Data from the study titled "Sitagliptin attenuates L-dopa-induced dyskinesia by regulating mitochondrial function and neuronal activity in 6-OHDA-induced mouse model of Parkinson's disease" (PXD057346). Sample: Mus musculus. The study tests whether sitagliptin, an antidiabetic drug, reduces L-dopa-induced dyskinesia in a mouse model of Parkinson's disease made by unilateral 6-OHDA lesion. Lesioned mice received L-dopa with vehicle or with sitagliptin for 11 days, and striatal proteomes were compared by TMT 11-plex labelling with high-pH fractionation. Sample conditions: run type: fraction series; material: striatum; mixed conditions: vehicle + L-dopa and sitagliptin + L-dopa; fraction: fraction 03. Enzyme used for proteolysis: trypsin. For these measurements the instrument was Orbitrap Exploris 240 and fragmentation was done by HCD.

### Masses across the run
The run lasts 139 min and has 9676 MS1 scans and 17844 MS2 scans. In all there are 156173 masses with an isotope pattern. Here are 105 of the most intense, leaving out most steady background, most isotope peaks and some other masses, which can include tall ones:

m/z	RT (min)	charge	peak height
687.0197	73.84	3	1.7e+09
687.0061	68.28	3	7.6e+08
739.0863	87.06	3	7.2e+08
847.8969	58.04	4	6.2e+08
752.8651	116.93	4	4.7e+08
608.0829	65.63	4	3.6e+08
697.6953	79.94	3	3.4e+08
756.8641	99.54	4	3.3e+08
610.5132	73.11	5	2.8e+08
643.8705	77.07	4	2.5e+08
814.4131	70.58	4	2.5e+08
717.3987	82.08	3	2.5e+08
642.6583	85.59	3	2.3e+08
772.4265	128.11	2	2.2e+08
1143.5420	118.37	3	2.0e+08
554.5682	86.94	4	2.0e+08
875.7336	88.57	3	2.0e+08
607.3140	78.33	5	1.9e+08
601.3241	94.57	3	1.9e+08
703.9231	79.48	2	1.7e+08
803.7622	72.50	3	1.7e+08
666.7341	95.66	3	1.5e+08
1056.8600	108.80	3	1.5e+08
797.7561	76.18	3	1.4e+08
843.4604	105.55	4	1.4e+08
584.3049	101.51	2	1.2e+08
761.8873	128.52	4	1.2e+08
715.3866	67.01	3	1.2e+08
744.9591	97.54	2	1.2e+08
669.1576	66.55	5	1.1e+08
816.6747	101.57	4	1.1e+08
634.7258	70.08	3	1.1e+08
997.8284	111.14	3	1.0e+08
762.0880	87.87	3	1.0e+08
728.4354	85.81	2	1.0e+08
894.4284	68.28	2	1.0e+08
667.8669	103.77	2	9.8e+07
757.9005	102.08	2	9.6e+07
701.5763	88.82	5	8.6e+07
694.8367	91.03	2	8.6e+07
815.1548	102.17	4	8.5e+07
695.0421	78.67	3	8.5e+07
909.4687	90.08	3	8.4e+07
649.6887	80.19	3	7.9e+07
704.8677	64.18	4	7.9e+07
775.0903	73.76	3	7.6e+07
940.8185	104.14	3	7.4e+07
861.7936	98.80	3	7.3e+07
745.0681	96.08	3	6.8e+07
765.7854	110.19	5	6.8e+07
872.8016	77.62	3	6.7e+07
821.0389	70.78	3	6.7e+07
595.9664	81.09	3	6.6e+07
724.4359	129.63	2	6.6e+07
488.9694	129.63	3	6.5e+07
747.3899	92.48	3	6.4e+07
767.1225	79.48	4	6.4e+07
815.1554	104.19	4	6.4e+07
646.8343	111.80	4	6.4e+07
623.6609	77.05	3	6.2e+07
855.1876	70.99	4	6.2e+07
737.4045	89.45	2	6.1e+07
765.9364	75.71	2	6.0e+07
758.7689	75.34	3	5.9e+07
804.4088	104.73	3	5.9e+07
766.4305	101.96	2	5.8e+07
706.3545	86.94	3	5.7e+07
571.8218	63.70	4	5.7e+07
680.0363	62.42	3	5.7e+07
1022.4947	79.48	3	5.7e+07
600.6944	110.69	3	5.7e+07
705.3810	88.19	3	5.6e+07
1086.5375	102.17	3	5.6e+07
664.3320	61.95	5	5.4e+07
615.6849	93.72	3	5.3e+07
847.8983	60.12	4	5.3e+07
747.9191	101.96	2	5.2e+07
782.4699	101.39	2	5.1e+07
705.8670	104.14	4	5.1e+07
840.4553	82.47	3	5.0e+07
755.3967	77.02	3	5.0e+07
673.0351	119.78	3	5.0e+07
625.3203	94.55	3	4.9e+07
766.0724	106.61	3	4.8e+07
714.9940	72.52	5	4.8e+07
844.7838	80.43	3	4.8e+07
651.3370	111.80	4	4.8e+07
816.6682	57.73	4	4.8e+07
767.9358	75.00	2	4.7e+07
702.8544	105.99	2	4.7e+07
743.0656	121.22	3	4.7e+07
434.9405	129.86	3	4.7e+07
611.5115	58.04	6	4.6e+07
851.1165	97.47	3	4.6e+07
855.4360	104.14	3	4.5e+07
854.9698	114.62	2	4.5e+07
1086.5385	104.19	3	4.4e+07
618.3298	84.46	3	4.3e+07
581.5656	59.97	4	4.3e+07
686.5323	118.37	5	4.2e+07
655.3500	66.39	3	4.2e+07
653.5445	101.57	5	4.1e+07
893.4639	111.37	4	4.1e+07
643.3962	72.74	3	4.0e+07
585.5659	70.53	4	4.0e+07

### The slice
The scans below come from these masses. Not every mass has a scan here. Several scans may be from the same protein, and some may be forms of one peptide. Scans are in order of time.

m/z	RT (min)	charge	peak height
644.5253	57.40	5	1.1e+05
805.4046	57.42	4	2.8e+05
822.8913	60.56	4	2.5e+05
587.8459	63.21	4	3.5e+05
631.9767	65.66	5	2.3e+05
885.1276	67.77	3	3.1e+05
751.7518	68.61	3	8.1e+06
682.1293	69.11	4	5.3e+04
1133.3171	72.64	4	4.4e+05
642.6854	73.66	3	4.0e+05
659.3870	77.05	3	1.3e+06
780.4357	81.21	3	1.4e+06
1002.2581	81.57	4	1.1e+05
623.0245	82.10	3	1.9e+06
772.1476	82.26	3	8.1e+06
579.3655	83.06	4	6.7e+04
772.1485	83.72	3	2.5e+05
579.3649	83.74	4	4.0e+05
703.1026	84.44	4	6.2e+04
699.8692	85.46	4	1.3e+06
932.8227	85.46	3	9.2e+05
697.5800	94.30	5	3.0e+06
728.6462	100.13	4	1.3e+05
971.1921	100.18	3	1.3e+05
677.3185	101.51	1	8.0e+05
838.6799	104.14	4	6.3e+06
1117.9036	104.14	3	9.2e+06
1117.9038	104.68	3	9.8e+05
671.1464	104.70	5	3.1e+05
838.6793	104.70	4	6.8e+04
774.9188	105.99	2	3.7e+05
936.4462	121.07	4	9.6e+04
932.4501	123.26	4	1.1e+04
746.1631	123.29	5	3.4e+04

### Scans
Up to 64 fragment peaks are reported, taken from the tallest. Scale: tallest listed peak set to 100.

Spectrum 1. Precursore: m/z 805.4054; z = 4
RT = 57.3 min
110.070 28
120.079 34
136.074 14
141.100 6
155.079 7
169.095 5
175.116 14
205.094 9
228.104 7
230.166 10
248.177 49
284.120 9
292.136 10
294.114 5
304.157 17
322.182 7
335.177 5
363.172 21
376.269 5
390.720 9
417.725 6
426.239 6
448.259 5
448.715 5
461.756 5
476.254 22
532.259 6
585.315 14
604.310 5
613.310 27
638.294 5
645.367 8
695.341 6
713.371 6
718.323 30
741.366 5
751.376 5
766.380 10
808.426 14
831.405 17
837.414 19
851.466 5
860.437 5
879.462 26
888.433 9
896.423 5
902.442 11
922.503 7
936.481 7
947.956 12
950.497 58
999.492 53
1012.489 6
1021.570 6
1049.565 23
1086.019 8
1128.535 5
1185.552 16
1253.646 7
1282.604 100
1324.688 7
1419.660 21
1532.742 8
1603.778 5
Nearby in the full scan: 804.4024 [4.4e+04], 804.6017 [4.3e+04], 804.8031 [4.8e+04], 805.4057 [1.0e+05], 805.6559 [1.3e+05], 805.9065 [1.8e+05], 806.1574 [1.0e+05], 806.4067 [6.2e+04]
Sequence: [TMT6plex]-LSSQYAAVFGAPGHALHPGEPALGEVEER
Posterior probability: 99%
Annotation:
m/z 175.116: y1
m/z 304.157: y2
m/z 532.259: y4
m/z 718.323: y6
m/z 831.405: y7
m/z 902.442: y8
m/z 999.492: y9
m/z 1128.535: y10
m/z 1185.552: y11
m/z 1282.604: y12
m/z 1419.660: y13
m/z 1532.742: y14
m/z 1603.778: y15
m/z 947.956: y18(2+)
m/z 645.367: b4
m/z 808.426: b5
m/z 879.462: b6
m/z 950.497: b7
m/z 1049.565: b8
m/z 1253.646: b10
m/z 1324.688: b11
m/z 851.466: a6
m/z 922.503: a7
m/z 1021.570: a8
m/z 141.100: internal AP-CO
m/z 155.079: internal PG
m/z 169.095: internal AP
m/z 205.094: internal FG
m/z 284.120: internal PGE
m/z 292.136: internal PGH
m/z 322.182: internal HAL
m/z 363.172: internal APGH
m/z 476.254: internal PGHAL
m/z 613.310: internal PGHALH
m/z 110.070: imm(H)
m/z 120.079: imm(F)
m/z 136.074: imm(Y)
m/z 230.166: cleaved tag

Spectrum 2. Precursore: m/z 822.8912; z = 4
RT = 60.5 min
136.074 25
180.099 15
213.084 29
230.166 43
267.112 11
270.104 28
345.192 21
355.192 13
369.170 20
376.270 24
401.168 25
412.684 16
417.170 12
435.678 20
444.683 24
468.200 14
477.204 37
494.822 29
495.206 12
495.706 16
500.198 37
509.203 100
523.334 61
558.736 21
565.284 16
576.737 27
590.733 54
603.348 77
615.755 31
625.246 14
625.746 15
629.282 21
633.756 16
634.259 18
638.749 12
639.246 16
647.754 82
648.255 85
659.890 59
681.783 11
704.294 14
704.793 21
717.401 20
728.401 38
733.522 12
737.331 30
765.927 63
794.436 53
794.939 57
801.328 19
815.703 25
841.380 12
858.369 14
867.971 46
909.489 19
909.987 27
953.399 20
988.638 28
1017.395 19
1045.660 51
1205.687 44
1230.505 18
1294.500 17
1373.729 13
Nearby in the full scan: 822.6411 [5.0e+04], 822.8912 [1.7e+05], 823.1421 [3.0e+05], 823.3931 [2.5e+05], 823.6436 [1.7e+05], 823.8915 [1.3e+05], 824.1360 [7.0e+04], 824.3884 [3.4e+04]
Sequence: [TMT6plex]-DM[Oxidation]HGDSEYNIM[Oxidation]FGPDIC[Carbamidomethyl]GPGTK[TMT6plex]K[TMT6plex]
Posterior probability: 99%
Annotation:
m/z 376.270: y1
m/z 733.522: y2
m/z 988.638: y5
m/z 494.822: y5(2+)
m/z 1045.660: y6
m/z 523.334: y6(2+)
m/z 1205.687: y7
m/z 603.348: y7(2+)
m/z 659.890: y8(2+)
m/z 717.401: y9(2+)
m/z 765.927: y10(2+)
m/z 794.436: y11(2+)
m/z 867.971: y12(2+)
m/z 345.192: b1
m/z 629.282: b3
m/z 801.328: b5
m/z 401.168: b5(2+)
m/z 444.683: b6(2+)
m/z 1017.395: b7
m/z 509.203: b7(2+)
m/z 590.733: b8(2+)
m/z 1294.500: b9
m/z 647.754: b9(2+)
m/z 704.294: b10(2+)
m/z 565.284: b3-CH4SO
m/z 737.331: b5-CH4SO
m/z 435.678: b6-H2O(2+)
m/z 953.399: b7-CH4SO
m/z 500.198: b7-H2O(2+)
m/z 1230.505: b9-CH4SO
m/z 638.749: b9-H2O(2+)
m/z 639.246: b9-NH3(2+)
m/z 213.084: internal PD
m/z 270.104: internal GPD
m/z 417.170: internal FGPD
m/z 136.074: imm(Y)
m/z 230.166: cleaved tag
m/z 648.255: b9(2+) 13C
m/z 704.793: b10(2+) 13C
m/z 794.939: y11(2+) 13C

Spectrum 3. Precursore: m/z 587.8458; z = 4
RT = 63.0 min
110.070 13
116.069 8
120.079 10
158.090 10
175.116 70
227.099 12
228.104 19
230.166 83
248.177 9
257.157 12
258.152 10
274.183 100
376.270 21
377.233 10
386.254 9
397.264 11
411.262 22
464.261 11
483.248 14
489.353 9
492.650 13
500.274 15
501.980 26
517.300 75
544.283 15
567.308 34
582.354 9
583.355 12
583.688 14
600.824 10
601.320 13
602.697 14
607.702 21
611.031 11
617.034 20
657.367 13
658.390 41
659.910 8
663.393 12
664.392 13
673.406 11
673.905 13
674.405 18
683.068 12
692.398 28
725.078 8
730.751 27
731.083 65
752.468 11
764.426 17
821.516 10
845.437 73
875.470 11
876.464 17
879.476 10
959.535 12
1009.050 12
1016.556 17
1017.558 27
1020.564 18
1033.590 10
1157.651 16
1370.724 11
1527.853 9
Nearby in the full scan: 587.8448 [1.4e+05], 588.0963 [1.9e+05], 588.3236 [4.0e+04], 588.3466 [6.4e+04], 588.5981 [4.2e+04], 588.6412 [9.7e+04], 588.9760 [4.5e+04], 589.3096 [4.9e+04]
Sequence: [TMT6plex]-FSK[TMT6plex]PDLK[TMT6plex]PFTPEVR
Posterior probability: 99%
Annotation:
m/z 175.116: y1
m/z 274.183: y2
m/z 500.274: y4
m/z 601.320: y5
m/z 845.437: y7
m/z 658.390: y9(2+)
m/z 1527.853: y11
m/z 764.426: y11(2+)
m/z 377.233: b1
m/z 464.261: b2
m/z 821.516: b3
m/z 411.262: b3(2+)
m/z 1033.590: b5
m/z 517.300: b5(2+)
m/z 752.468: b7(2+)
m/z 501.980: b7(3+)
m/z 583.355: b9(3+)
m/z 617.034: b10(3+)
m/z 692.398: b12(3+)
m/z 158.090: y1-NH3
m/z 257.157: y2-NH3
m/z 483.248: y4-NH3
m/z 227.099: internal PE
m/z 657.367: internal SK[TMT6plex]PD
m/z 120.079: imm(F)
m/z 230.166: cleaved tag
m/z 583.688: b9(3+) 13C

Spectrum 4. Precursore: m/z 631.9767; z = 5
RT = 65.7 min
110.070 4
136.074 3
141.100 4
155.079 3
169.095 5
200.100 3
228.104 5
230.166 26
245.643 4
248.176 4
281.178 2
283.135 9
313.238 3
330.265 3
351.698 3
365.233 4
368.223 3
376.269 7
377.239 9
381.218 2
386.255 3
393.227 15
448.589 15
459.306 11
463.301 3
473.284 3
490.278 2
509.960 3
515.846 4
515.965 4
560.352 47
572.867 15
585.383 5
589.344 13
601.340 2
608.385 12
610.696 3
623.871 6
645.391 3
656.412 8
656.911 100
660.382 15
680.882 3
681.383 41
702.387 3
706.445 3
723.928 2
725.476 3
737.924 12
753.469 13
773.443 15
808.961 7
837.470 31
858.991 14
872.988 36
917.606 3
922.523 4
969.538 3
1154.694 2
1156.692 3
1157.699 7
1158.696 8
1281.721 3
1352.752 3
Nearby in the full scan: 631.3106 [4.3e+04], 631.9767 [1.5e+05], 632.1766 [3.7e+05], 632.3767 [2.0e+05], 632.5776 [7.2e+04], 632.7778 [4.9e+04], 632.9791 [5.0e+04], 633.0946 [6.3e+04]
Sequence: [TMT6plex]-YPVATQK[TMT6plex]DLAAGAVPANLK[TMT6plex]PSK[TMT6plex]
Posterior probability: 99%
Annotation:
m/z 376.269: y1
m/z 463.301: y2
m/z 560.352: y3
m/z 917.606: y4
m/z 459.306: y4(2+)
m/z 515.846: y5(2+)
m/z 572.867: y6(2+)
m/z 608.385: y7(2+)
m/z 656.911: y8(2+)
m/z 706.445: y9(2+)
m/z 393.227: b1
m/z 490.278: b2
m/z 589.344: b3
m/z 660.382: b4
m/z 623.871: b7(2+)
m/z 681.383: b8(2+)
m/z 737.924: b9(2+)
m/z 773.443: b10(2+)
m/z 808.961: b11(2+)
m/z 837.470: b12(2+)
m/z 872.988: b13(2+)
m/z 922.523: b14(2+)
m/z 365.233: a1
m/z 141.100: internal PA-CO
m/z 169.095: internal PA
m/z 200.100: internal AAG
m/z 283.135: internal PAN
m/z 473.284: internal K[TMT6plex]D
m/z 585.383: internal NLK[TMT6plex]
m/z 601.340: internal QK[TMT6plex]D
m/z 702.387: internal TQK[TMT6plex]D
m/z 753.469: internal PANLK[TMT6plex]
m/z 136.074: imm(Y)
m/z 230.166: cleaved tag

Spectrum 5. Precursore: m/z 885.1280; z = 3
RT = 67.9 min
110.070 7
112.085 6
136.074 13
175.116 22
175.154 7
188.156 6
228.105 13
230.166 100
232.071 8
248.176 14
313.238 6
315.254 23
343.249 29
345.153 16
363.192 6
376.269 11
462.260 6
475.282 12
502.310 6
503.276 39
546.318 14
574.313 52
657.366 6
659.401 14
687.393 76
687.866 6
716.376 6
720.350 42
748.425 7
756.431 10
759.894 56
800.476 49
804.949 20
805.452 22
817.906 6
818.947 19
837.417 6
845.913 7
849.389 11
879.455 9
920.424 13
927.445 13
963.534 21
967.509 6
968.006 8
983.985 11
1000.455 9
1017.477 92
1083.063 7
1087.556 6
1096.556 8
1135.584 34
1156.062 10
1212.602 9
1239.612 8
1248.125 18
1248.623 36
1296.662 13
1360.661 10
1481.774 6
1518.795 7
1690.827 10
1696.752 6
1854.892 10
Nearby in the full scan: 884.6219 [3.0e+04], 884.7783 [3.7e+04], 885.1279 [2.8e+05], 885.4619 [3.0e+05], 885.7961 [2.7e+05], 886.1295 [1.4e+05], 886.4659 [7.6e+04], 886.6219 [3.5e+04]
Sequence: [TMT6plex]-LC[Carbamidomethyl]ALLYGDSGK[TMT6plex]PAEGGGSVTSR
Posterior probability: 99%
Annotation:
m/z 175.116: y1
m/z 363.192: y3
m/z 462.260: y4
m/z 720.350: y8
m/z 849.389: y9
m/z 920.424: y10
m/z 1017.477: y11
m/z 687.866: y12(2+)
m/z 716.376: y13(2+)
m/z 1518.795: y14
m/z 759.894: y14(2+)
m/z 1690.827: y16
m/z 845.913: y16(2+)
m/z 927.445: y17(2+)
m/z 983.985: y18(2+)
m/z 1156.062: y21(2+)
m/z 343.249: b1
m/z 503.276: b2
m/z 574.313: b3
m/z 687.393: b4
m/z 800.476: b5
m/z 963.534: b6
m/z 1135.584: b8
m/z 818.947: b11(2+)
m/z 967.509: b14(2+)
m/z 1096.556: b18(2+)
m/z 1000.455: y11-NH3
m/z 1087.556: b18-H2O(2+)
m/z 315.254: a1
m/z 475.282: a2
m/z 546.318: a3
m/z 659.401: a4
m/z 879.455: parent-NH3(3+)
m/z 232.071: internal C[Carbamidomethyl]A
m/z 345.153: internal C[Carbamidomethyl]AL
m/z 502.310: internal SGK[TMT6plex]
m/z 112.085: imm(R-NH3)
m/z 136.074: imm(Y)
m/z 230.166: cleaved tag
m/z 968.006: b14(2+) 13C

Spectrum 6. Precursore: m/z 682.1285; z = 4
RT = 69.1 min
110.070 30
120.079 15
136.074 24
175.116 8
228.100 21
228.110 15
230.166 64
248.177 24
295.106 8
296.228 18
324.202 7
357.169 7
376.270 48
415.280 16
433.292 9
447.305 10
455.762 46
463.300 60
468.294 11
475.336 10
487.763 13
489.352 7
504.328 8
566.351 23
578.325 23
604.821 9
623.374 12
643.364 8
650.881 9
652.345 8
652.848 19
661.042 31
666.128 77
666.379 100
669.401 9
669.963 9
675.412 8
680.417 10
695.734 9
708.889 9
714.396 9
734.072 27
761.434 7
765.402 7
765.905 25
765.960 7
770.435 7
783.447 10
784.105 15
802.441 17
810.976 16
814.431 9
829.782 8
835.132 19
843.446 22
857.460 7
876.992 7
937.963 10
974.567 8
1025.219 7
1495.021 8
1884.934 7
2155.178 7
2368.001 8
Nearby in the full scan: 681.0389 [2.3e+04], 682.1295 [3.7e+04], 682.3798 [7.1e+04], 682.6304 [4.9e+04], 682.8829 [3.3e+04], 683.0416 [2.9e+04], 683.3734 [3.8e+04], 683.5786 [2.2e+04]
Sequence: [TMT6plex]-M[Oxidation]GVGRLDMYVLNPVK[TMT6plex]DSK[TMT6plex]
Posterior probability: 85%
Annotation:
m/z 376.270: y1
m/z 463.300: y2
m/z 578.325: y3
m/z 468.294: y4(2+)
m/z 566.351: y6(2+)
m/z 623.374: y7(2+)
m/z 810.976: y10(2+)
m/z 487.763: b7(2+)
m/z 666.128: parent-CH4SO(4+)
m/z 669.401: internal PVK[TMT6plex]D
m/z 136.074: imm(Y)
m/z 230.166: cleaved tag
m/z 666.379: parent-CH4SO(4+) 13C

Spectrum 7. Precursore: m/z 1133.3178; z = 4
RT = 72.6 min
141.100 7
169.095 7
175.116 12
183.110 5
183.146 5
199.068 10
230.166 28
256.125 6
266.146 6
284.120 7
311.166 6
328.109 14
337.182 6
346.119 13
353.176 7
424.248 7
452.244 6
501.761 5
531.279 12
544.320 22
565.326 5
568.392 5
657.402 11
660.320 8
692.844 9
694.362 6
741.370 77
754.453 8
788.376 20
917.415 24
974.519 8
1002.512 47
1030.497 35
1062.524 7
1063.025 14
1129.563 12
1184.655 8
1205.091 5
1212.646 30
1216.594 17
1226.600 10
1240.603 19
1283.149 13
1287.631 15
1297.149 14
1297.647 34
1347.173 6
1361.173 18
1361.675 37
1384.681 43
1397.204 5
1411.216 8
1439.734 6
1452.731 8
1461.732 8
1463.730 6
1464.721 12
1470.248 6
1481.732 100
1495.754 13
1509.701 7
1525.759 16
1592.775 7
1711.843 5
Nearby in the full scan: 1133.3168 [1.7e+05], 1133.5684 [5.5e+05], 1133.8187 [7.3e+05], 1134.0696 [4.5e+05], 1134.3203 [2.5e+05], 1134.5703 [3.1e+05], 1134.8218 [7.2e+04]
Sequence: DTELGEK[TMT6plex]PLPADASEQGRPSTAIQVTQPPASVLEQEQVER
Posterior probability: 99%
Annotation:
m/z 175.116: y1
m/z 531.279: y4
m/z 266.146: y4(2+)
m/z 660.320: y5
m/z 788.376: y6
m/z 917.415: y7
m/z 1030.497: y8
m/z 1129.563: y9
m/z 1216.594: y10
m/z 1287.631: y11
m/z 1384.681: y12
m/z 692.844: y12(2+)
m/z 1481.732: y13
m/z 741.370: y13(2+)
m/z 346.119: b3
m/z 1002.512: b7
m/z 501.761: b7(2+)
m/z 1212.646: b9
m/z 1495.754: b12
m/z 1062.524: b18(2+)
m/z 1205.091: b21(2+)
m/z 1240.603: b22(2+)
m/z 1297.149: b23(2+)
m/z 1361.173: b24(2+)
m/z 1463.730: y13-H2O
m/z 1592.775: y14-NH3
m/z 199.068: b2-H2O
m/z 328.109: b3-H2O
m/z 974.519: a7
m/z 1184.655: a9
m/z 141.100: internal PA-CO
m/z 169.095: internal PA
m/z 256.125: internal PAS
m/z 284.120: internal PAD
m/z 353.176: internal PPAS
m/z 452.244: internal PPASV
m/z 544.320: internal GEK[TMT6plex]
m/z 565.326: internal PPASVL
m/z 568.392: internal K[TMT6plex]PL
m/z 657.402: internal LGEK[TMT6plex]
m/z 230.166: cleaved tag
m/z 1063.025: b18(2+) 13C
m/z 1297.647: b23(2+) 13C
m/z 1361.675: b24(2+) 13C

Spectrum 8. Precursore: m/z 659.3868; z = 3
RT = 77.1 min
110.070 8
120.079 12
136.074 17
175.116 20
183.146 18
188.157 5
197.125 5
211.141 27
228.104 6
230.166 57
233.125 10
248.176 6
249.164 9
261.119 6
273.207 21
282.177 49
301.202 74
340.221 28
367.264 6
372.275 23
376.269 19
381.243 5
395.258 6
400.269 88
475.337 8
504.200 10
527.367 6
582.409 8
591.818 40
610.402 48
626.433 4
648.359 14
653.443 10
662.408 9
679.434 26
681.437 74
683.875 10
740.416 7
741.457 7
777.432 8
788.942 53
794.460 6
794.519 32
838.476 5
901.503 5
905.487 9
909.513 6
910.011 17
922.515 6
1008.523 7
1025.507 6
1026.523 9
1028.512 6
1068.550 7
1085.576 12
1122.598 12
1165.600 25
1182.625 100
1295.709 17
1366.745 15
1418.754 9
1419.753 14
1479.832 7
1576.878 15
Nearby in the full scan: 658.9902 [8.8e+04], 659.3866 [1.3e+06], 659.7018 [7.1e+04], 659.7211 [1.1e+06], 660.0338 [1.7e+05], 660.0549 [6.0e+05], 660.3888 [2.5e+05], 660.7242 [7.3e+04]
Sequence: [TMT6plex]-AVPLALPYQDFK[TMT6plex]R
Posterior probability: 99%
Annotation:
m/z 175.116: y1
m/z 679.434: y3
m/z 340.221: y3(2+)
m/z 794.460: y4
m/z 922.515: y5
m/z 1085.576: y6
m/z 1182.625: y7
m/z 591.818: y7(2+)
m/z 1295.709: y8
m/z 648.359: y8(2+)
m/z 1366.745: y9
m/z 683.875: y9(2+)
m/z 1479.832: y10
m/z 740.416: y10(2+)
m/z 1576.878: y11
m/z 788.942: y11(2+)
m/z 838.476: y12(2+)
m/z 301.202: b1
m/z 400.269: b2
m/z 610.402: b4
m/z 681.437: b5
m/z 794.519: b6
m/z 662.408: y3-NH3
m/z 777.432: y4-NH3
m/z 905.487: y5-NH3
m/z 1068.550: y6-NH3
m/z 1165.600: y7-NH3
m/z 273.207: a1
m/z 372.275: a2
m/z 582.409: a4
m/z 653.443: a5
m/z 183.146: internal PL-CO
m/z 197.125: internal VP
m/z 211.141: internal PL
m/z 233.125: internal PY-CO
m/z 261.119: internal PY
m/z 282.177: internal PLA
m/z 381.243: internal VPLA
m/z 395.258: internal PLAL
m/z 504.200: internal PYQD
m/z 1008.523: internal PYQDFK[TMT6plex]
m/z 120.079: imm(F)
m/z 136.074: imm(Y)
m/z 230.166: cleaved tag

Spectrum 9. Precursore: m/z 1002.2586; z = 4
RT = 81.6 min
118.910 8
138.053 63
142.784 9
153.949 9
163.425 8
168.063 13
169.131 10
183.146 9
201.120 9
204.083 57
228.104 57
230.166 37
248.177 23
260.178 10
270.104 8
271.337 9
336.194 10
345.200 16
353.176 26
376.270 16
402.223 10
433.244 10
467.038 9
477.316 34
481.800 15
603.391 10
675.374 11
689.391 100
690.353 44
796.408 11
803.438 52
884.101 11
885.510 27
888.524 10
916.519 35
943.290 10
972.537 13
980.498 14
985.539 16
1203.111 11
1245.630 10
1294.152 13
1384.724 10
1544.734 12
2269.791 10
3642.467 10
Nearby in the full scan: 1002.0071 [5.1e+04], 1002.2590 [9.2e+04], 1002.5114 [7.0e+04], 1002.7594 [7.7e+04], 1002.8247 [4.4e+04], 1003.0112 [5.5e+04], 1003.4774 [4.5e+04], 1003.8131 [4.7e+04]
Sequence: [TMT6plex]-SPFEIISPPASPPEM[Oxidation]TGQRVPSAPGQESPVPDTK[TMT6plex] picked at isotope +1
Posterior probability: 40%
Alternatives: [TMT6plex]-SPFEIISPPASPPEMTGQRVPSAP[Oxidation]GQESPVPDTK[TMT6plex] picked at isotope +1 - 15%
Localization is not certain.
Annotation for the leading candidate:
m/z 376.270: y1
m/z 477.316: y2
m/z 689.391: y4
m/z 345.200: y4(2+)
m/z 885.510: y6
m/z 972.537: y7
m/z 884.101: y23(3+)
m/z 690.353: b4
m/z 803.438: b5
m/z 916.519: b6
m/z 336.194: y4-H2O(2+)
m/z 985.539: b7-H2O
m/z 888.524: a6
m/z 353.176: internal SPPA
m/z 230.166: cleaved tag

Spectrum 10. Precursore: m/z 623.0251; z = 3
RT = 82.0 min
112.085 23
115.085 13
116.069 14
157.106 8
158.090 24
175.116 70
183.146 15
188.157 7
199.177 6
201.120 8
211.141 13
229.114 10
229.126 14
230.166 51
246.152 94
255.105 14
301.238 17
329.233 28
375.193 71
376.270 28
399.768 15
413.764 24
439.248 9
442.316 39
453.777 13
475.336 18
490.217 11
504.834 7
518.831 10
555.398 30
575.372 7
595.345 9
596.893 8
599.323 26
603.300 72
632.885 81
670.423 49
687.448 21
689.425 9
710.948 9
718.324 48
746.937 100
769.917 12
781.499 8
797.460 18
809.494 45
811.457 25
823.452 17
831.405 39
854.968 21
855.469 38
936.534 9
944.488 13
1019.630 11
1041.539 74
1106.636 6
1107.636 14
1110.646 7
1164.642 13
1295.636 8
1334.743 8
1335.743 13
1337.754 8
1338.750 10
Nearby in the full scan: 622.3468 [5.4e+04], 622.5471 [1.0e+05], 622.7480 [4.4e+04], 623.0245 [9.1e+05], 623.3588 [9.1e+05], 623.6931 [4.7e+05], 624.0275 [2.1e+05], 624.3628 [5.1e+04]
Sequence: [TMT6plex]-VLLDRPLIDLDEAR
Posterior probability: 99%
Annotation:
m/z 175.116: y1
m/z 246.152: y2
m/z 375.193: y3
m/z 490.217: y4
m/z 603.300: y5
m/z 718.324: y6
m/z 831.405: y7
m/z 944.488: y8
m/z 1041.539: y9
m/z 599.323: y10(2+)
m/z 769.917: y13(2+)
m/z 329.233: b1
m/z 442.316: b2
m/z 555.398: b3
m/z 670.423: b4
m/z 413.764: b5(2+)
m/z 518.831: b7(2+)
m/z 575.372: b8(2+)
m/z 632.885: b9(2+)
m/z 689.425: b10(2+)
m/z 746.937: b11(2+)
m/z 811.457: b12(2+)
m/z 157.106: y1-H2O
m/z 158.090: y1-NH3
m/z 229.126: y2-NH3
m/z 1295.636: y11-NH3
m/z 809.494: b5-NH3
m/z 453.777: b6-NH3(2+)
m/z 1019.630: b7-NH3
m/z 301.238: a1
m/z 183.146: internal PL-CO
m/z 201.120: internal LD-CO
m/z 211.141: internal PL
m/z 229.114: internal LD
m/z 439.248: internal PLID
m/z 112.085: imm(R-NH3)
m/z 230.166: cleaved tag

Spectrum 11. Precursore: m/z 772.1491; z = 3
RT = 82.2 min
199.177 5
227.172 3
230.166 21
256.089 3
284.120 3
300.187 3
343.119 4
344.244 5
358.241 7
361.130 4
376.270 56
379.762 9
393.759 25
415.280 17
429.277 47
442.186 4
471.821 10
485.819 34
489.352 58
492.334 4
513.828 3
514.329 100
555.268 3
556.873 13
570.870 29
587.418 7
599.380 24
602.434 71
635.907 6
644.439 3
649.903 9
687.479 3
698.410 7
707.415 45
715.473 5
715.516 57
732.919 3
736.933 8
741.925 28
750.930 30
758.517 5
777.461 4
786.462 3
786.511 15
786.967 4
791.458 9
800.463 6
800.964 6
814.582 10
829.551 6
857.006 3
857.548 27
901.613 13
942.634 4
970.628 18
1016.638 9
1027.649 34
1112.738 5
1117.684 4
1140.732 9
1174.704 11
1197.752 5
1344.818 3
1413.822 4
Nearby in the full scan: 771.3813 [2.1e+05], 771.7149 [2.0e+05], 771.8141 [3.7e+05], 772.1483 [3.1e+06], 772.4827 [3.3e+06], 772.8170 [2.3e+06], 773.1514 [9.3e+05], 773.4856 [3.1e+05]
Sequence: [TMT6plex]-K[TMT6plex]GAAALGIGTDSVILIK[TMT6plex]
Posterior probability: 99%
Annotation:
m/z 376.270: y1
m/z 489.352: y2
m/z 602.434: y3
m/z 715.516: y4
m/z 814.582: y5
m/z 901.613: y6
m/z 1016.638: y7
m/z 1117.684: y8
m/z 1174.704: y9
m/z 1344.818: y11
m/z 587.418: b1
m/z 644.439: b2
m/z 715.473: b3
m/z 358.241: b3(2+)
m/z 786.511: b4
m/z 393.759: b4(2+)
m/z 857.548: b5
m/z 429.277: b5(2+)
m/z 970.628: b6
m/z 485.819: b6(2+)
m/z 1027.649: b7
m/z 514.329: b7(2+)
m/z 1140.732: b8
m/z 570.870: b8(2+)
m/z 1197.752: b9
m/z 599.380: b9(2+)
m/z 649.903: b10(2+)
m/z 1413.822: b11
m/z 707.415: b11(2+)
m/z 750.930: b12(2+)
m/z 800.463: b13(2+)
m/z 857.006: b14(2+)
m/z 698.410: b11-H2O(2+)
m/z 741.925: b12-H2O(2+)
m/z 791.458: b13-H2O(2+)
m/z 687.479: a3
m/z 758.517: a4
m/z 829.551: a5
m/z 942.634: a6
m/z 1112.738: a8
m/z 199.177: internal IL-CO
m/z 227.172: internal IL
m/z 300.187: internal SVI
m/z 361.130: internal GTDS
m/z 230.166: cleaved tag
m/z 800.964: b13(2+) 13C

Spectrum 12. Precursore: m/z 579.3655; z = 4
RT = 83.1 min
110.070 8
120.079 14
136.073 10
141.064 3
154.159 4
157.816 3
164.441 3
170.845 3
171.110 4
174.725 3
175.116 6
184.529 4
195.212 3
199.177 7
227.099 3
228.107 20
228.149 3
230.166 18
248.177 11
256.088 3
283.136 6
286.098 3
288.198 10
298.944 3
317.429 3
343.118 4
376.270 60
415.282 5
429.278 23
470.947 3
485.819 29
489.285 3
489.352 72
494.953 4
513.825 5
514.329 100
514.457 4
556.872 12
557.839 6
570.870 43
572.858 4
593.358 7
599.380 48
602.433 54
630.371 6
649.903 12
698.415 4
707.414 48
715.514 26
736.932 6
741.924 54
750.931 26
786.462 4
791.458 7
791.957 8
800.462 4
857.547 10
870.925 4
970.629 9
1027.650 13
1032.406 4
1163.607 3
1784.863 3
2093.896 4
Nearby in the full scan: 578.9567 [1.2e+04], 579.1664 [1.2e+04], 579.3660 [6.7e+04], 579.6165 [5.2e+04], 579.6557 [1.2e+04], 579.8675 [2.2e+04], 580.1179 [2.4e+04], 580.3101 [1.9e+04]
The same neutral mass as scan 11, at another charge. The peaks in common include scan 11's b10(2+), b11(2+), b12(2+), b13(2+), y1, y2, y3 and y4.
Sequence: [TMT6plex]-K[TMT6plex]GAAALGIGTDSVILIK[TMT6plex]
Posterior probability: 99%
Annotation:
m/z 376.270: y1
m/z 489.352: y2
m/z 602.433: y3
m/z 715.514: y4
m/z 857.547: b5
m/z 429.278: b5(2+)
m/z 970.629: b6
m/z 485.819: b6(2+)
m/z 1027.650: b7
m/z 514.329: b7(2+)
m/z 570.870: b8(2+)
m/z 599.380: b9(2+)
m/z 649.903: b10(2+)
m/z 707.414: b11(2+)
m/z 750.931: b12(2+)
m/z 800.462: b13(2+)
m/z 698.415: b11-H2O(2+)
m/z 741.924: b12-H2O(2+)
m/z 791.458: b13-H2O(2+)
m/z 791.957: b13-NH3(2+)
m/z 171.110: internal LG
m/z 230.166: cleaved tag

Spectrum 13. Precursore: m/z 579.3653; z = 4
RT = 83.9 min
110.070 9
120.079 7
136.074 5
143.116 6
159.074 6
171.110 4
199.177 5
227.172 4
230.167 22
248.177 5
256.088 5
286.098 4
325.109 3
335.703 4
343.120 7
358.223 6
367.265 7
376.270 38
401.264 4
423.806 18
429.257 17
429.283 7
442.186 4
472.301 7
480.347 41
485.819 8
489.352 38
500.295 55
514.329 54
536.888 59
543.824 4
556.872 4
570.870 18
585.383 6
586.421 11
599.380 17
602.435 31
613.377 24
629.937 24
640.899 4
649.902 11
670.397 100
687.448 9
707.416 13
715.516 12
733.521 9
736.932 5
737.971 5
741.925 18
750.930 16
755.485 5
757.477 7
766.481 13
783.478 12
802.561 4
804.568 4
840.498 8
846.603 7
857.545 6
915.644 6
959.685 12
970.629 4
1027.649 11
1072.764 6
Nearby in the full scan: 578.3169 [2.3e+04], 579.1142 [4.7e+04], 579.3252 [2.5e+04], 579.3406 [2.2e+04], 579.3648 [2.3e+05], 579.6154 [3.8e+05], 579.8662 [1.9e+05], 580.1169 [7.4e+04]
The same precursor as scan 12. The peaks in common include that scan's b9(2+), b10(2+), b11(2+), b12(2+), y1, y2, y3 and y4.
Sequence: [TMT6plex]-K[TMT6plex]GAAALGIGTDSVILIK[TMT6plex]
Posterior probability: 99%
Annotation:
m/z 376.270: y1
m/z 489.352: y2
m/z 602.435: y3
m/z 715.516: y4
m/z 857.545: b5
m/z 970.629: b6
m/z 485.819: b6(2+)
m/z 1027.649: b7
m/z 514.329: b7(2+)
m/z 570.870: b8(2+)
m/z 599.380: b9(2+)
m/z 649.902: b10(2+)
m/z 707.416: b11(2+)
m/z 750.930: b12(2+)
m/z 640.899: b10-H2O(2+)
m/z 741.925: b12-H2O(2+)
m/z 230.167: cleaved tag

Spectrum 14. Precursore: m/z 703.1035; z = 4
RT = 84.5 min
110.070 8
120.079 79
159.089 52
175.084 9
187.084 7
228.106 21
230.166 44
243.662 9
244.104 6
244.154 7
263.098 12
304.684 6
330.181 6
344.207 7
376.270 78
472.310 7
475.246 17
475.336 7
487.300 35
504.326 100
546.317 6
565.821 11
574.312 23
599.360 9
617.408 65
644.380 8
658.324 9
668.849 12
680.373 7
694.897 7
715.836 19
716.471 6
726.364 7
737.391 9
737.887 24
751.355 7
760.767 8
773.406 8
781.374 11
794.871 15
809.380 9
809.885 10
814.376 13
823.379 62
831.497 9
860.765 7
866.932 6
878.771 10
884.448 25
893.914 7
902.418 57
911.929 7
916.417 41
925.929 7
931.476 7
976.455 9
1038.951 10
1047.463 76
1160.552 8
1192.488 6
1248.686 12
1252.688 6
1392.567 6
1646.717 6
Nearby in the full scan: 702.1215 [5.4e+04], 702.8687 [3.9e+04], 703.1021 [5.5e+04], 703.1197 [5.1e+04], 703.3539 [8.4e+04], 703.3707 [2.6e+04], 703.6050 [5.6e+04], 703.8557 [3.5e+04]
Sequence: [TMT6plex]-NMVQAEQERDASGWFDVLQK[TMT6plex]
Posterior probability: 99%
Annotation:
m/z 376.270: y1
m/z 504.326: y2
m/z 617.408: y3
m/z 716.471: y4
m/z 831.497: y5
m/z 344.207: b1
m/z 475.246: b2
m/z 574.312: b3
m/z 773.406: b5
m/z 658.324: b9(2+)
m/z 715.836: b10(2+)
m/z 751.355: b11(2+)
m/z 794.871: b12(2+)
m/z 823.379: b13(2+)
m/z 916.417: b14(2+)
m/z 1047.463: b16(2+)
m/z 487.300: y2-NH3
m/z 244.154: y2-NH3(2+)
m/z 814.376: b13-H2O(2+)
m/z 1038.951: b16-NH3(2+)
m/z 546.317: a3
m/z 244.104: internal GW
m/z 263.098: internal FD
m/z 120.079: imm(F)
m/z 159.089: imm(W)
m/z 230.166: cleaved tag

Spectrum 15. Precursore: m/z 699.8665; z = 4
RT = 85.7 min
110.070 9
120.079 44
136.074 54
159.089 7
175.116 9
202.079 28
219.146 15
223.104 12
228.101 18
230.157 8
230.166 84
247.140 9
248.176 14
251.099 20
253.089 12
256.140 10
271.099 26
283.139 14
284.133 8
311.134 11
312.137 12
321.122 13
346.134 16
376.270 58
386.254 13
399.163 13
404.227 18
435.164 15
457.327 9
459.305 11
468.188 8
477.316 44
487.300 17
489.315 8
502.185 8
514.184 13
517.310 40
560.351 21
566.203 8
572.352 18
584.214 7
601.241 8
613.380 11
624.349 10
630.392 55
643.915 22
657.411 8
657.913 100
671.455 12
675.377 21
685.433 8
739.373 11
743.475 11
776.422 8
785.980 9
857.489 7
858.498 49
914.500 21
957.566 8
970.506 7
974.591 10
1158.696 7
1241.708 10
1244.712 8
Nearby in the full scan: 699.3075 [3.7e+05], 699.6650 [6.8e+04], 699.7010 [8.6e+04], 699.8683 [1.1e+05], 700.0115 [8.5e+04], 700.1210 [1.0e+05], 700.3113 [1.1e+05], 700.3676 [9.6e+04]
Sequence: [TMT6plex]-SSILLDVK[TMT6plex]PWDDETDM[Oxidation]TK[TMT6plex]
Posterior probability: 99%
Annotation:
m/z 376.270: y1
m/z 477.316: y2
m/z 624.349: y3
m/z 739.373: y4
m/z 404.227: b2
m/z 517.310: b3
m/z 630.392: b4
m/z 743.475: b5
m/z 858.498: b6
m/z 957.566: b7
m/z 657.913: b8(2+)
m/z 914.500: b12(2+)
m/z 459.305: y2-H2O
m/z 230.157: y2-H2O(2+)
m/z 560.351: y3-CH4SO
m/z 675.377: y4-CH4SO
m/z 776.422: y5-CH4SO
m/z 970.506: b13-NH3(2+)
m/z 489.315: a3
m/z 514.184: internal PWDD
m/z 572.352: internal DVK[TMT6plex]
m/z 685.433: internal LDVK[TMT6plex]
m/z 159.089: imm(W)
m/z 230.166: cleaved tag

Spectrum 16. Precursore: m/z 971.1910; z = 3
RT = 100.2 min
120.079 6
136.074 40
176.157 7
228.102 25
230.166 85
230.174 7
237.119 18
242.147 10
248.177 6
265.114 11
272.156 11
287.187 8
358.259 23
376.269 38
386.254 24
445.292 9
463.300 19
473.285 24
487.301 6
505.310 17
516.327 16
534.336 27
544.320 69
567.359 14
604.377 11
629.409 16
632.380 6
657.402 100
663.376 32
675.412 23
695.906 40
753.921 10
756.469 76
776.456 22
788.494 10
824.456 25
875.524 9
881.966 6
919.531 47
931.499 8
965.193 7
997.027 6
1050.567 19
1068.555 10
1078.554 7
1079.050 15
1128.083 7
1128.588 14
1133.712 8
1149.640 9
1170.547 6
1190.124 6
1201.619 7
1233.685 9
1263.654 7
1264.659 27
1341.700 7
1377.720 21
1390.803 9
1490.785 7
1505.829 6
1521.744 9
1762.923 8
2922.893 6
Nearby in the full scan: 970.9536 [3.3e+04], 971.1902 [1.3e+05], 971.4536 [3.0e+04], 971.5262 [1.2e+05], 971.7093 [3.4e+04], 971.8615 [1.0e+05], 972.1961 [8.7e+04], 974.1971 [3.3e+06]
Sequence: [TMT6plex]-GVSAIVYMVDAADQEK[TMT6plex]IEASK[TMT6plex]
Posterior probability: 99%
Annotation:
m/z 376.269: y1
m/z 463.300: y2
m/z 534.336: y3
m/z 663.376: y4
m/z 776.456: y5
m/z 1133.712: y6
m/z 567.359: y6(2+)
m/z 1390.803: y8
m/z 695.906: y8(2+)
m/z 1505.829: y9
m/z 824.456: y11(2+)
m/z 1762.923: y12
m/z 881.966: y12(2+)
m/z 931.499: y13(2+)
m/z 997.027: y14(2+)
m/z 1078.554: y15(2+)
m/z 1128.083: y16(2+)
m/z 1263.654: y19(2+)
m/z 287.187: b1
m/z 386.254: b2
m/z 473.285: b3
m/z 544.320: b4
m/z 657.402: b5
m/z 756.469: b6
m/z 919.531: b7
m/z 1050.567: b8
m/z 1149.640: b9
m/z 1264.659: b10
m/z 1521.744: b13
m/z 1068.555: b16(2+)
m/z 516.327: y3-H2O
m/z 358.259: a2
m/z 445.292: a3
m/z 629.409: a5
m/z 965.193: parent-H2O(3+)
m/z 272.156: internal SAI
m/z 487.301: internal EK[TMT6plex]
m/z 136.074: imm(Y)
m/z 230.166: cleaved tag
m/z 1079.050: y15(2+) 13C
m/z 1128.588: y16(2+) 13C

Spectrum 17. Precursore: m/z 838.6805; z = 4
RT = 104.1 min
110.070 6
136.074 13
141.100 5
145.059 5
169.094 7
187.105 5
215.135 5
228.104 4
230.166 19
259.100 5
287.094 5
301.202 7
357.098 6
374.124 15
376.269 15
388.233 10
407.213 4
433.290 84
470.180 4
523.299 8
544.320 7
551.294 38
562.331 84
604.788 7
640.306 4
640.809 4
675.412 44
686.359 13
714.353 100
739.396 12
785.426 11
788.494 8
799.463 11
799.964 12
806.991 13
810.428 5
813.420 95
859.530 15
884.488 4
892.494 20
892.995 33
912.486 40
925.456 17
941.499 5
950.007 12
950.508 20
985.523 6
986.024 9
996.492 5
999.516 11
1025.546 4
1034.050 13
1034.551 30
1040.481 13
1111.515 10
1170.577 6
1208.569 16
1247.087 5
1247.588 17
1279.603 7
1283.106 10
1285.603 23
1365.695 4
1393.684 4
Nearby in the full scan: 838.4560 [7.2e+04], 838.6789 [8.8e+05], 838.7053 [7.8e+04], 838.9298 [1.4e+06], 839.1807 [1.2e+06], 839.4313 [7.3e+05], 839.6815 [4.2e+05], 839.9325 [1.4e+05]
Sequence: [TMT6plex]-ASYYVVSGNDPAN[Deamidated]GEPSRAVLDALLEGK[TMT6plex]
Posterior probability: 95%
Annotation:
m/z 376.269: y1
m/z 433.290: y2
m/z 562.331: y3
m/z 675.412: y4
m/z 788.494: y5
m/z 859.530: y6
m/z 799.463: y13(2+)
m/z 892.494: y15(2+)
m/z 950.007: y16(2+)
m/z 985.523: y17(2+)
m/z 1034.050: y18(2+)
m/z 301.202: b1
m/z 388.233: b2
m/z 551.294: b3
m/z 714.353: b4
m/z 813.420: b5
m/z 912.486: b6
m/z 999.516: b7
m/z 1170.577: b9
m/z 1285.603: b10
m/z 1247.087: b22(2+)
m/z 544.320: y3-H2O
m/z 941.499: y16-NH3(2+)
m/z 1025.546: y18-NH3(2+)
m/z 523.299: a3
m/z 686.359: a4
m/z 785.426: a5
m/z 884.488: a6
m/z 141.100: internal PA-CO
m/z 145.059: internal SG
m/z 169.094: internal PA
m/z 187.105: internal VS
m/z 259.100: internal SGN
m/z 287.094: internal GND
m/z 374.124: internal SGND
m/z 470.180: internal PAN[Deamidated]GE
m/z 136.074: imm(Y)
m/z 230.166: cleaved tag
m/z 799.964: y13(2+) 13C
m/z 892.995: y15(2+) 13C
m/z 950.508: y16(2+) 13C
m/z 986.024: y17(2+) 13C
m/z 1034.551: y18(2+) 13C

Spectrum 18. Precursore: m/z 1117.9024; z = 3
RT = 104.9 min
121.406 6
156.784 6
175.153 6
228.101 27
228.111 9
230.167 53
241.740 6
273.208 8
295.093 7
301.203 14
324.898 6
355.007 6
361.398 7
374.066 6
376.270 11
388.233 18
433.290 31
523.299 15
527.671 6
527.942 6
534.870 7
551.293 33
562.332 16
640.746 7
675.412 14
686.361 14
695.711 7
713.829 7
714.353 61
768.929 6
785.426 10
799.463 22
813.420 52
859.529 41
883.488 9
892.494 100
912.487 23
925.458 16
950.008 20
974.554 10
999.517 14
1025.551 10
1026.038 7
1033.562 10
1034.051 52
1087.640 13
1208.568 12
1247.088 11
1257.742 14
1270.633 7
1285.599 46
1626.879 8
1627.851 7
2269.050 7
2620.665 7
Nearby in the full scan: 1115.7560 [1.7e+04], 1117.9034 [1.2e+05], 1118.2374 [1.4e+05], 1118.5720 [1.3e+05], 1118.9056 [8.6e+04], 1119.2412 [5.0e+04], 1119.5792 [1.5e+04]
The same neutral mass as scan 17, in a different charge state. The peaks in common include scan 17's y2, y3, y4, y6, y13(2+), y15(2+), y16(2+) and y18(2+).
Sequence: [TMT6plex]-ASYYVVSGNDPAN[Deamidated]GEPSRAVLDALLEGK[TMT6plex]
Posterior probability: 98%
Annotation:
m/z 376.270: y1
m/z 433.290: y2
m/z 562.332: y3
m/z 675.412: y4
m/z 859.529: y6
m/z 974.554: y7
m/z 1087.640: y8
m/z 1257.742: y10
m/z 799.463: y13(2+)
m/z 892.494: y15(2+)
m/z 950.008: y16(2+)
m/z 1034.051: y18(2+)
m/z 301.203: b1
m/z 388.233: b2
m/z 551.293: b3
m/z 714.353: b4
m/z 813.420: b5
m/z 912.487: b6
m/z 999.517: b7
m/z 1285.599: b10
m/z 1247.088: b22(2+)
m/z 883.488: y15-H2O(2+)
m/z 273.208: a1
m/z 523.299: a3
m/z 686.361: a4
m/z 785.426: a5
m/z 230.167: cleaved tag

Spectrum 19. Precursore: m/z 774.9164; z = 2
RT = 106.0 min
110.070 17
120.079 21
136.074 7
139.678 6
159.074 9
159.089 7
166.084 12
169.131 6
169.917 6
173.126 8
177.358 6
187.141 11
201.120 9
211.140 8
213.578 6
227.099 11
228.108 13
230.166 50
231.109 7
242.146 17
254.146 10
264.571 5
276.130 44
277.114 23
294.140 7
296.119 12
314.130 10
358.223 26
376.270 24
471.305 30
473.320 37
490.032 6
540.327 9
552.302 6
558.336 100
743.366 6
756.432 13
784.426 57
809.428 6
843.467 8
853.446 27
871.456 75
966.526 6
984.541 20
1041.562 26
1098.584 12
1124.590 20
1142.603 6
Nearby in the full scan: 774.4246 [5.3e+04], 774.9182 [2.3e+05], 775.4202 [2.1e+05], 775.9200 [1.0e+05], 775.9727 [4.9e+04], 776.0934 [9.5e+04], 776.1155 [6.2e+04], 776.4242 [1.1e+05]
Sequence: [TMT6plex]-QLSPESLGTLQF
Posterior probability: 99%
Annotation:
m/z 166.084: y1
m/z 294.140: y2
m/z 358.223: b1
m/z 471.305: b2
m/z 558.336: b3
m/z 784.426: b5
m/z 871.456: b6
m/z 984.541: b7
m/z 1041.562: b8
m/z 1142.603: b9
m/z 276.130: y2-H2O
m/z 277.114: y2-NH3
m/z 540.327: b3-H2O
m/z 853.446: b6-H2O
m/z 966.526: b7-H2O
m/z 1124.590: b9-H2O
m/z 756.432: a5
m/z 843.467: a6
m/z 159.074: internal GT
m/z 173.126: internal LS-CO
m/z 201.120: internal LS
m/z 227.099: internal PE
m/z 242.146: internal LQ
m/z 296.119: internal SPE-H2O
m/z 314.130: internal SPE
m/z 120.079: imm(F)
m/z 230.166: cleaved tag

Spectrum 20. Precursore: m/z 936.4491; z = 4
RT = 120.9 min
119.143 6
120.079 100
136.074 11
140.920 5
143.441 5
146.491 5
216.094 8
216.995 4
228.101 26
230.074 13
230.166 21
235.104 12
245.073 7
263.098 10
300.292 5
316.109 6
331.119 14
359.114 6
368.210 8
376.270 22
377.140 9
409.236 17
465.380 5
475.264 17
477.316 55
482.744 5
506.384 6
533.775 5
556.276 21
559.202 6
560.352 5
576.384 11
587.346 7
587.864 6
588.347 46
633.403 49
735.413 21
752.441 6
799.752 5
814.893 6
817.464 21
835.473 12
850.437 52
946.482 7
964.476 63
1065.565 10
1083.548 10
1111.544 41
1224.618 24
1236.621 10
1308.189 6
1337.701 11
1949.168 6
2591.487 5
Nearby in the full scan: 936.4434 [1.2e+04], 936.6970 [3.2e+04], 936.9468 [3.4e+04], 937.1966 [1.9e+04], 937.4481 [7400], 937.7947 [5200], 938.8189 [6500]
Sequence: [TMT6plex]-SGTIFDNFLITNDEAYAEEFGNETW[Oxidation]GVTK[TMT6plex]
Posterior probability: 40%
Annotation:
m/z 376.270: y1
m/z 477.316: y2
m/z 576.384: y3
m/z 633.403: y4
m/z 835.473: y5
m/z 1065.565: y7
m/z 1236.621: y9
m/z 475.264: b3
m/z 588.347: b4
m/z 735.413: b5
m/z 850.437: b6
m/z 964.476: b7
m/z 1111.544: b8
m/z 1224.618: b9
m/z 1337.701: b10
m/z 817.464: y5-H2O
m/z 409.236: y5-H2O(2+)
m/z 560.352: a4
m/z 1083.548: a8
m/z 216.094: internal TN
m/z 230.074: internal DN
m/z 235.104: internal AY
m/z 245.073: internal DE
m/z 263.098: internal FD
m/z 316.109: internal DEA
m/z 331.119: internal TND
m/z 359.114: internal NDE
m/z 377.140: internal FDN
m/z 120.079: imm(F)
m/z 136.074: imm(Y)
m/z 230.166: cleaved tag

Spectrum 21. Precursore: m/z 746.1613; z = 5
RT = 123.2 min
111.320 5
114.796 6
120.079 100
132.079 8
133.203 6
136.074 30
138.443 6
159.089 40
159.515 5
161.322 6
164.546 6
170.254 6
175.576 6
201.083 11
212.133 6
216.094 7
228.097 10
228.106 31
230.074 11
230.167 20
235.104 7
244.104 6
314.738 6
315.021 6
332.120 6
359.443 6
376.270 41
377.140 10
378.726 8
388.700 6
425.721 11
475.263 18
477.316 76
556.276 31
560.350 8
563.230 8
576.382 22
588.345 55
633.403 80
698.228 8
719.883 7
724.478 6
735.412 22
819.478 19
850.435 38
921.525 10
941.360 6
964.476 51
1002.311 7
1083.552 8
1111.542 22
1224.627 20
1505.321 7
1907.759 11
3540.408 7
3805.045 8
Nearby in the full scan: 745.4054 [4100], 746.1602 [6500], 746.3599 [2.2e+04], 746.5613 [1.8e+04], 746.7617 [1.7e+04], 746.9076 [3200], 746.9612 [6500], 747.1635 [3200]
Sequence: [TMT6plex]-SGTIFDNFLITNDEAYAEEFGNETWGVTK[TMT6plex]
Posterior probability: 90%
Annotation:
m/z 376.270: y1
m/z 477.316: y2
m/z 576.382: y3
m/z 633.403: y4
m/z 819.478: y5
m/z 475.263: b3
m/z 588.345: b4
m/z 735.412: b5
m/z 850.435: b6
m/z 964.476: b7
m/z 1111.542: b8
m/z 1224.627: b9
m/z 560.350: a4
m/z 1083.552: a8
m/z 201.083: internal EA
m/z 216.094: internal TN
m/z 230.074: internal DN
m/z 235.104: internal AY
m/z 244.104: internal WG
m/z 377.140: internal FDN
m/z 120.079: imm(F)
m/z 136.074: imm(Y)
m/z 159.089: imm(W)
m/z 230.167: cleaved tag

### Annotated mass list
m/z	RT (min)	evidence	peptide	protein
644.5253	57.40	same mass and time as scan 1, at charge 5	[TMT6plex]-LSSQYAAVFGAPGHALHPGEPALGEVEER	Map1a
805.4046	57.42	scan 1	[TMT6plex]-LSSQYAAVFGAPGHALHPGEPALGEVEER	Map1a
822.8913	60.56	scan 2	[TMT6plex]-DM[Oxidation]HGDSEYNIM[Oxidation]FGPDIC[Carbamidomethyl]GPGTK[TMT6plex]K[TMT6plex]	Calr
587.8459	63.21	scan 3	[TMT6plex]-FSK[TMT6plex]PDLK[TMT6plex]PFTPEVR	Map1a
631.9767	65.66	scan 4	[TMT6plex]-YPVATQK[TMT6plex]DLAAGAVPANLK[TMT6plex]PSK[TMT6plex]	Map1a
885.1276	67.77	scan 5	[TMT6plex]-LC[Carbamidomethyl]ALLYGDSGK[TMT6plex]PAEGGGSVTSR	Gad2
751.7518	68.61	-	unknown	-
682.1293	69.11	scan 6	[TMT6plex]-M[Oxidation]GVGRLDMYVLNPVK[TMT6plex]DSK[TMT6plex]	Map1a
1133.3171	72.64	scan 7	DTELGEK[TMT6plex]PLPADASEQGRPSTAIQVTQPPASVLEQEQVER	Map1a
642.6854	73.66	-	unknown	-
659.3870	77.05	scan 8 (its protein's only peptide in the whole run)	[TMT6plex]-AVPLALPYQDFK[TMT6plex]R	Ttbk1 (rests on one peptide)
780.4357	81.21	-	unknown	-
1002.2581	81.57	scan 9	[TMT6plex]-SPFEIISPPASPPEM[Oxidation]TGQRVPSAPGQESPVPDTK[TMT6plex] picked at isotope +1 (only a guess)	Map1a, if the peptide is right
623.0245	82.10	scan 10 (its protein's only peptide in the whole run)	[TMT6plex]-VLLDRPLIDLDEAR	Tpbgl (rests on one peptide)
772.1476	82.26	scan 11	[TMT6plex]-K[TMT6plex]GAAALGIGTDSVILIK[TMT6plex]	Gad2
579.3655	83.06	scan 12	[TMT6plex]-K[TMT6plex]GAAALGIGTDSVILIK[TMT6plex]	Gad2
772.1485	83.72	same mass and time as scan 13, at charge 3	[TMT6plex]-K[TMT6plex]GAAALGIGTDSVILIK[TMT6plex]	Gad2
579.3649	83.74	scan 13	[TMT6plex]-K[TMT6plex]GAAALGIGTDSVILIK[TMT6plex]	Gad2
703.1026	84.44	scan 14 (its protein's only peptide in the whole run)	[TMT6plex]-NMVQAEQERDASGWFDVLQK[TMT6plex]	Htt (rests on one peptide)
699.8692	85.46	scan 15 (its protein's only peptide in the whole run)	[TMT6plex]-SSILLDVK[TMT6plex]PWDDETDM[Oxidation]TK[TMT6plex]	Eef1b (rests on one peptide)
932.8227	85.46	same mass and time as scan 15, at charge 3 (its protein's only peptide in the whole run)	[TMT6plex]-SSILLDVK[TMT6plex]PWDDETDM[Oxidation]TK[TMT6plex]	Eef1b (rests on one peptide)
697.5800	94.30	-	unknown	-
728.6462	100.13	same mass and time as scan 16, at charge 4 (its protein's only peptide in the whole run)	[TMT6plex]-GVSAIVYMVDAADQEK[TMT6plex]IEASK[TMT6plex]	Arl8a (rests on one peptide)
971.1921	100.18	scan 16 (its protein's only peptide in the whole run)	[TMT6plex]-GVSAIVYMVDAADQEK[TMT6plex]IEASK[TMT6plex]	Arl8a (rests on one peptide)
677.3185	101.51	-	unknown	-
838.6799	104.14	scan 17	[TMT6plex]-ASYYVVSGNDPAN[Deamidated]GEPSRAVLDALLEGK[TMT6plex]	Map1a
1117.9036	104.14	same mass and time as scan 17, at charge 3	[TMT6plex]-ASYYVVSGNDPAN[Deamidated]GEPSRAVLDALLEGK[TMT6plex]	Map1a
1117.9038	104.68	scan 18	[TMT6plex]-ASYYVVSGNDPAN[Deamidated]GEPSRAVLDALLEGK[TMT6plex]	Map1a
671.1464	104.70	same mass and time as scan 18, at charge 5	[TMT6plex]-ASYYVVSGNDPAN[Deamidated]GEPSRAVLDALLEGK[TMT6plex]	Map1a
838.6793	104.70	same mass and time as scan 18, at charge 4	[TMT6plex]-ASYYVVSGNDPAN[Deamidated]GEPSRAVLDALLEGK[TMT6plex]	Map1a
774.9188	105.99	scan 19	[TMT6plex]-QLSPESLGTLQF	Map1a
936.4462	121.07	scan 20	[TMT6plex]-SGTIFDNFLITNDEAYAEEFGNETW[Oxidation]GVTK[TMT6plex] (only a guess)	Calr, if the peptide is right
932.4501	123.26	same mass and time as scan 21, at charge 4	[TMT6plex]-SGTIFDNFLITNDEAYAEEFGNETWGVTK[TMT6plex]	Calr
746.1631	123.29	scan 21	[TMT6plex]-SGTIFDNFLITNDEAYAEEFGNETWGVTK[TMT6plex]	Calr

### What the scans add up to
- Scans 1, 3, 4, 6, 7, 17, 18 and 19: 7 peptides of Microtubule-associated protein 1A (Map1a, Q9QYR6). These scans cover residues 193-210, 291-312, 459-472, 551-590, 950-978, 1203-1214 and 2690-2717 of its 2776 residues. Scan 9 may belong here too.
- Scans 2 and 21: 2 peptides of Calreticulin (Calr, P14211). These scans cover residues 121-143 and 323-351 of its 416 residues. Scan 20 may belong here too.
- Scans 5, 11, 12 and 13: 2 peptides of Glutamate decarboxylase 2 (Gad2, P48320). These scans cover residues 44-65 and 287-303 of its 585 residues.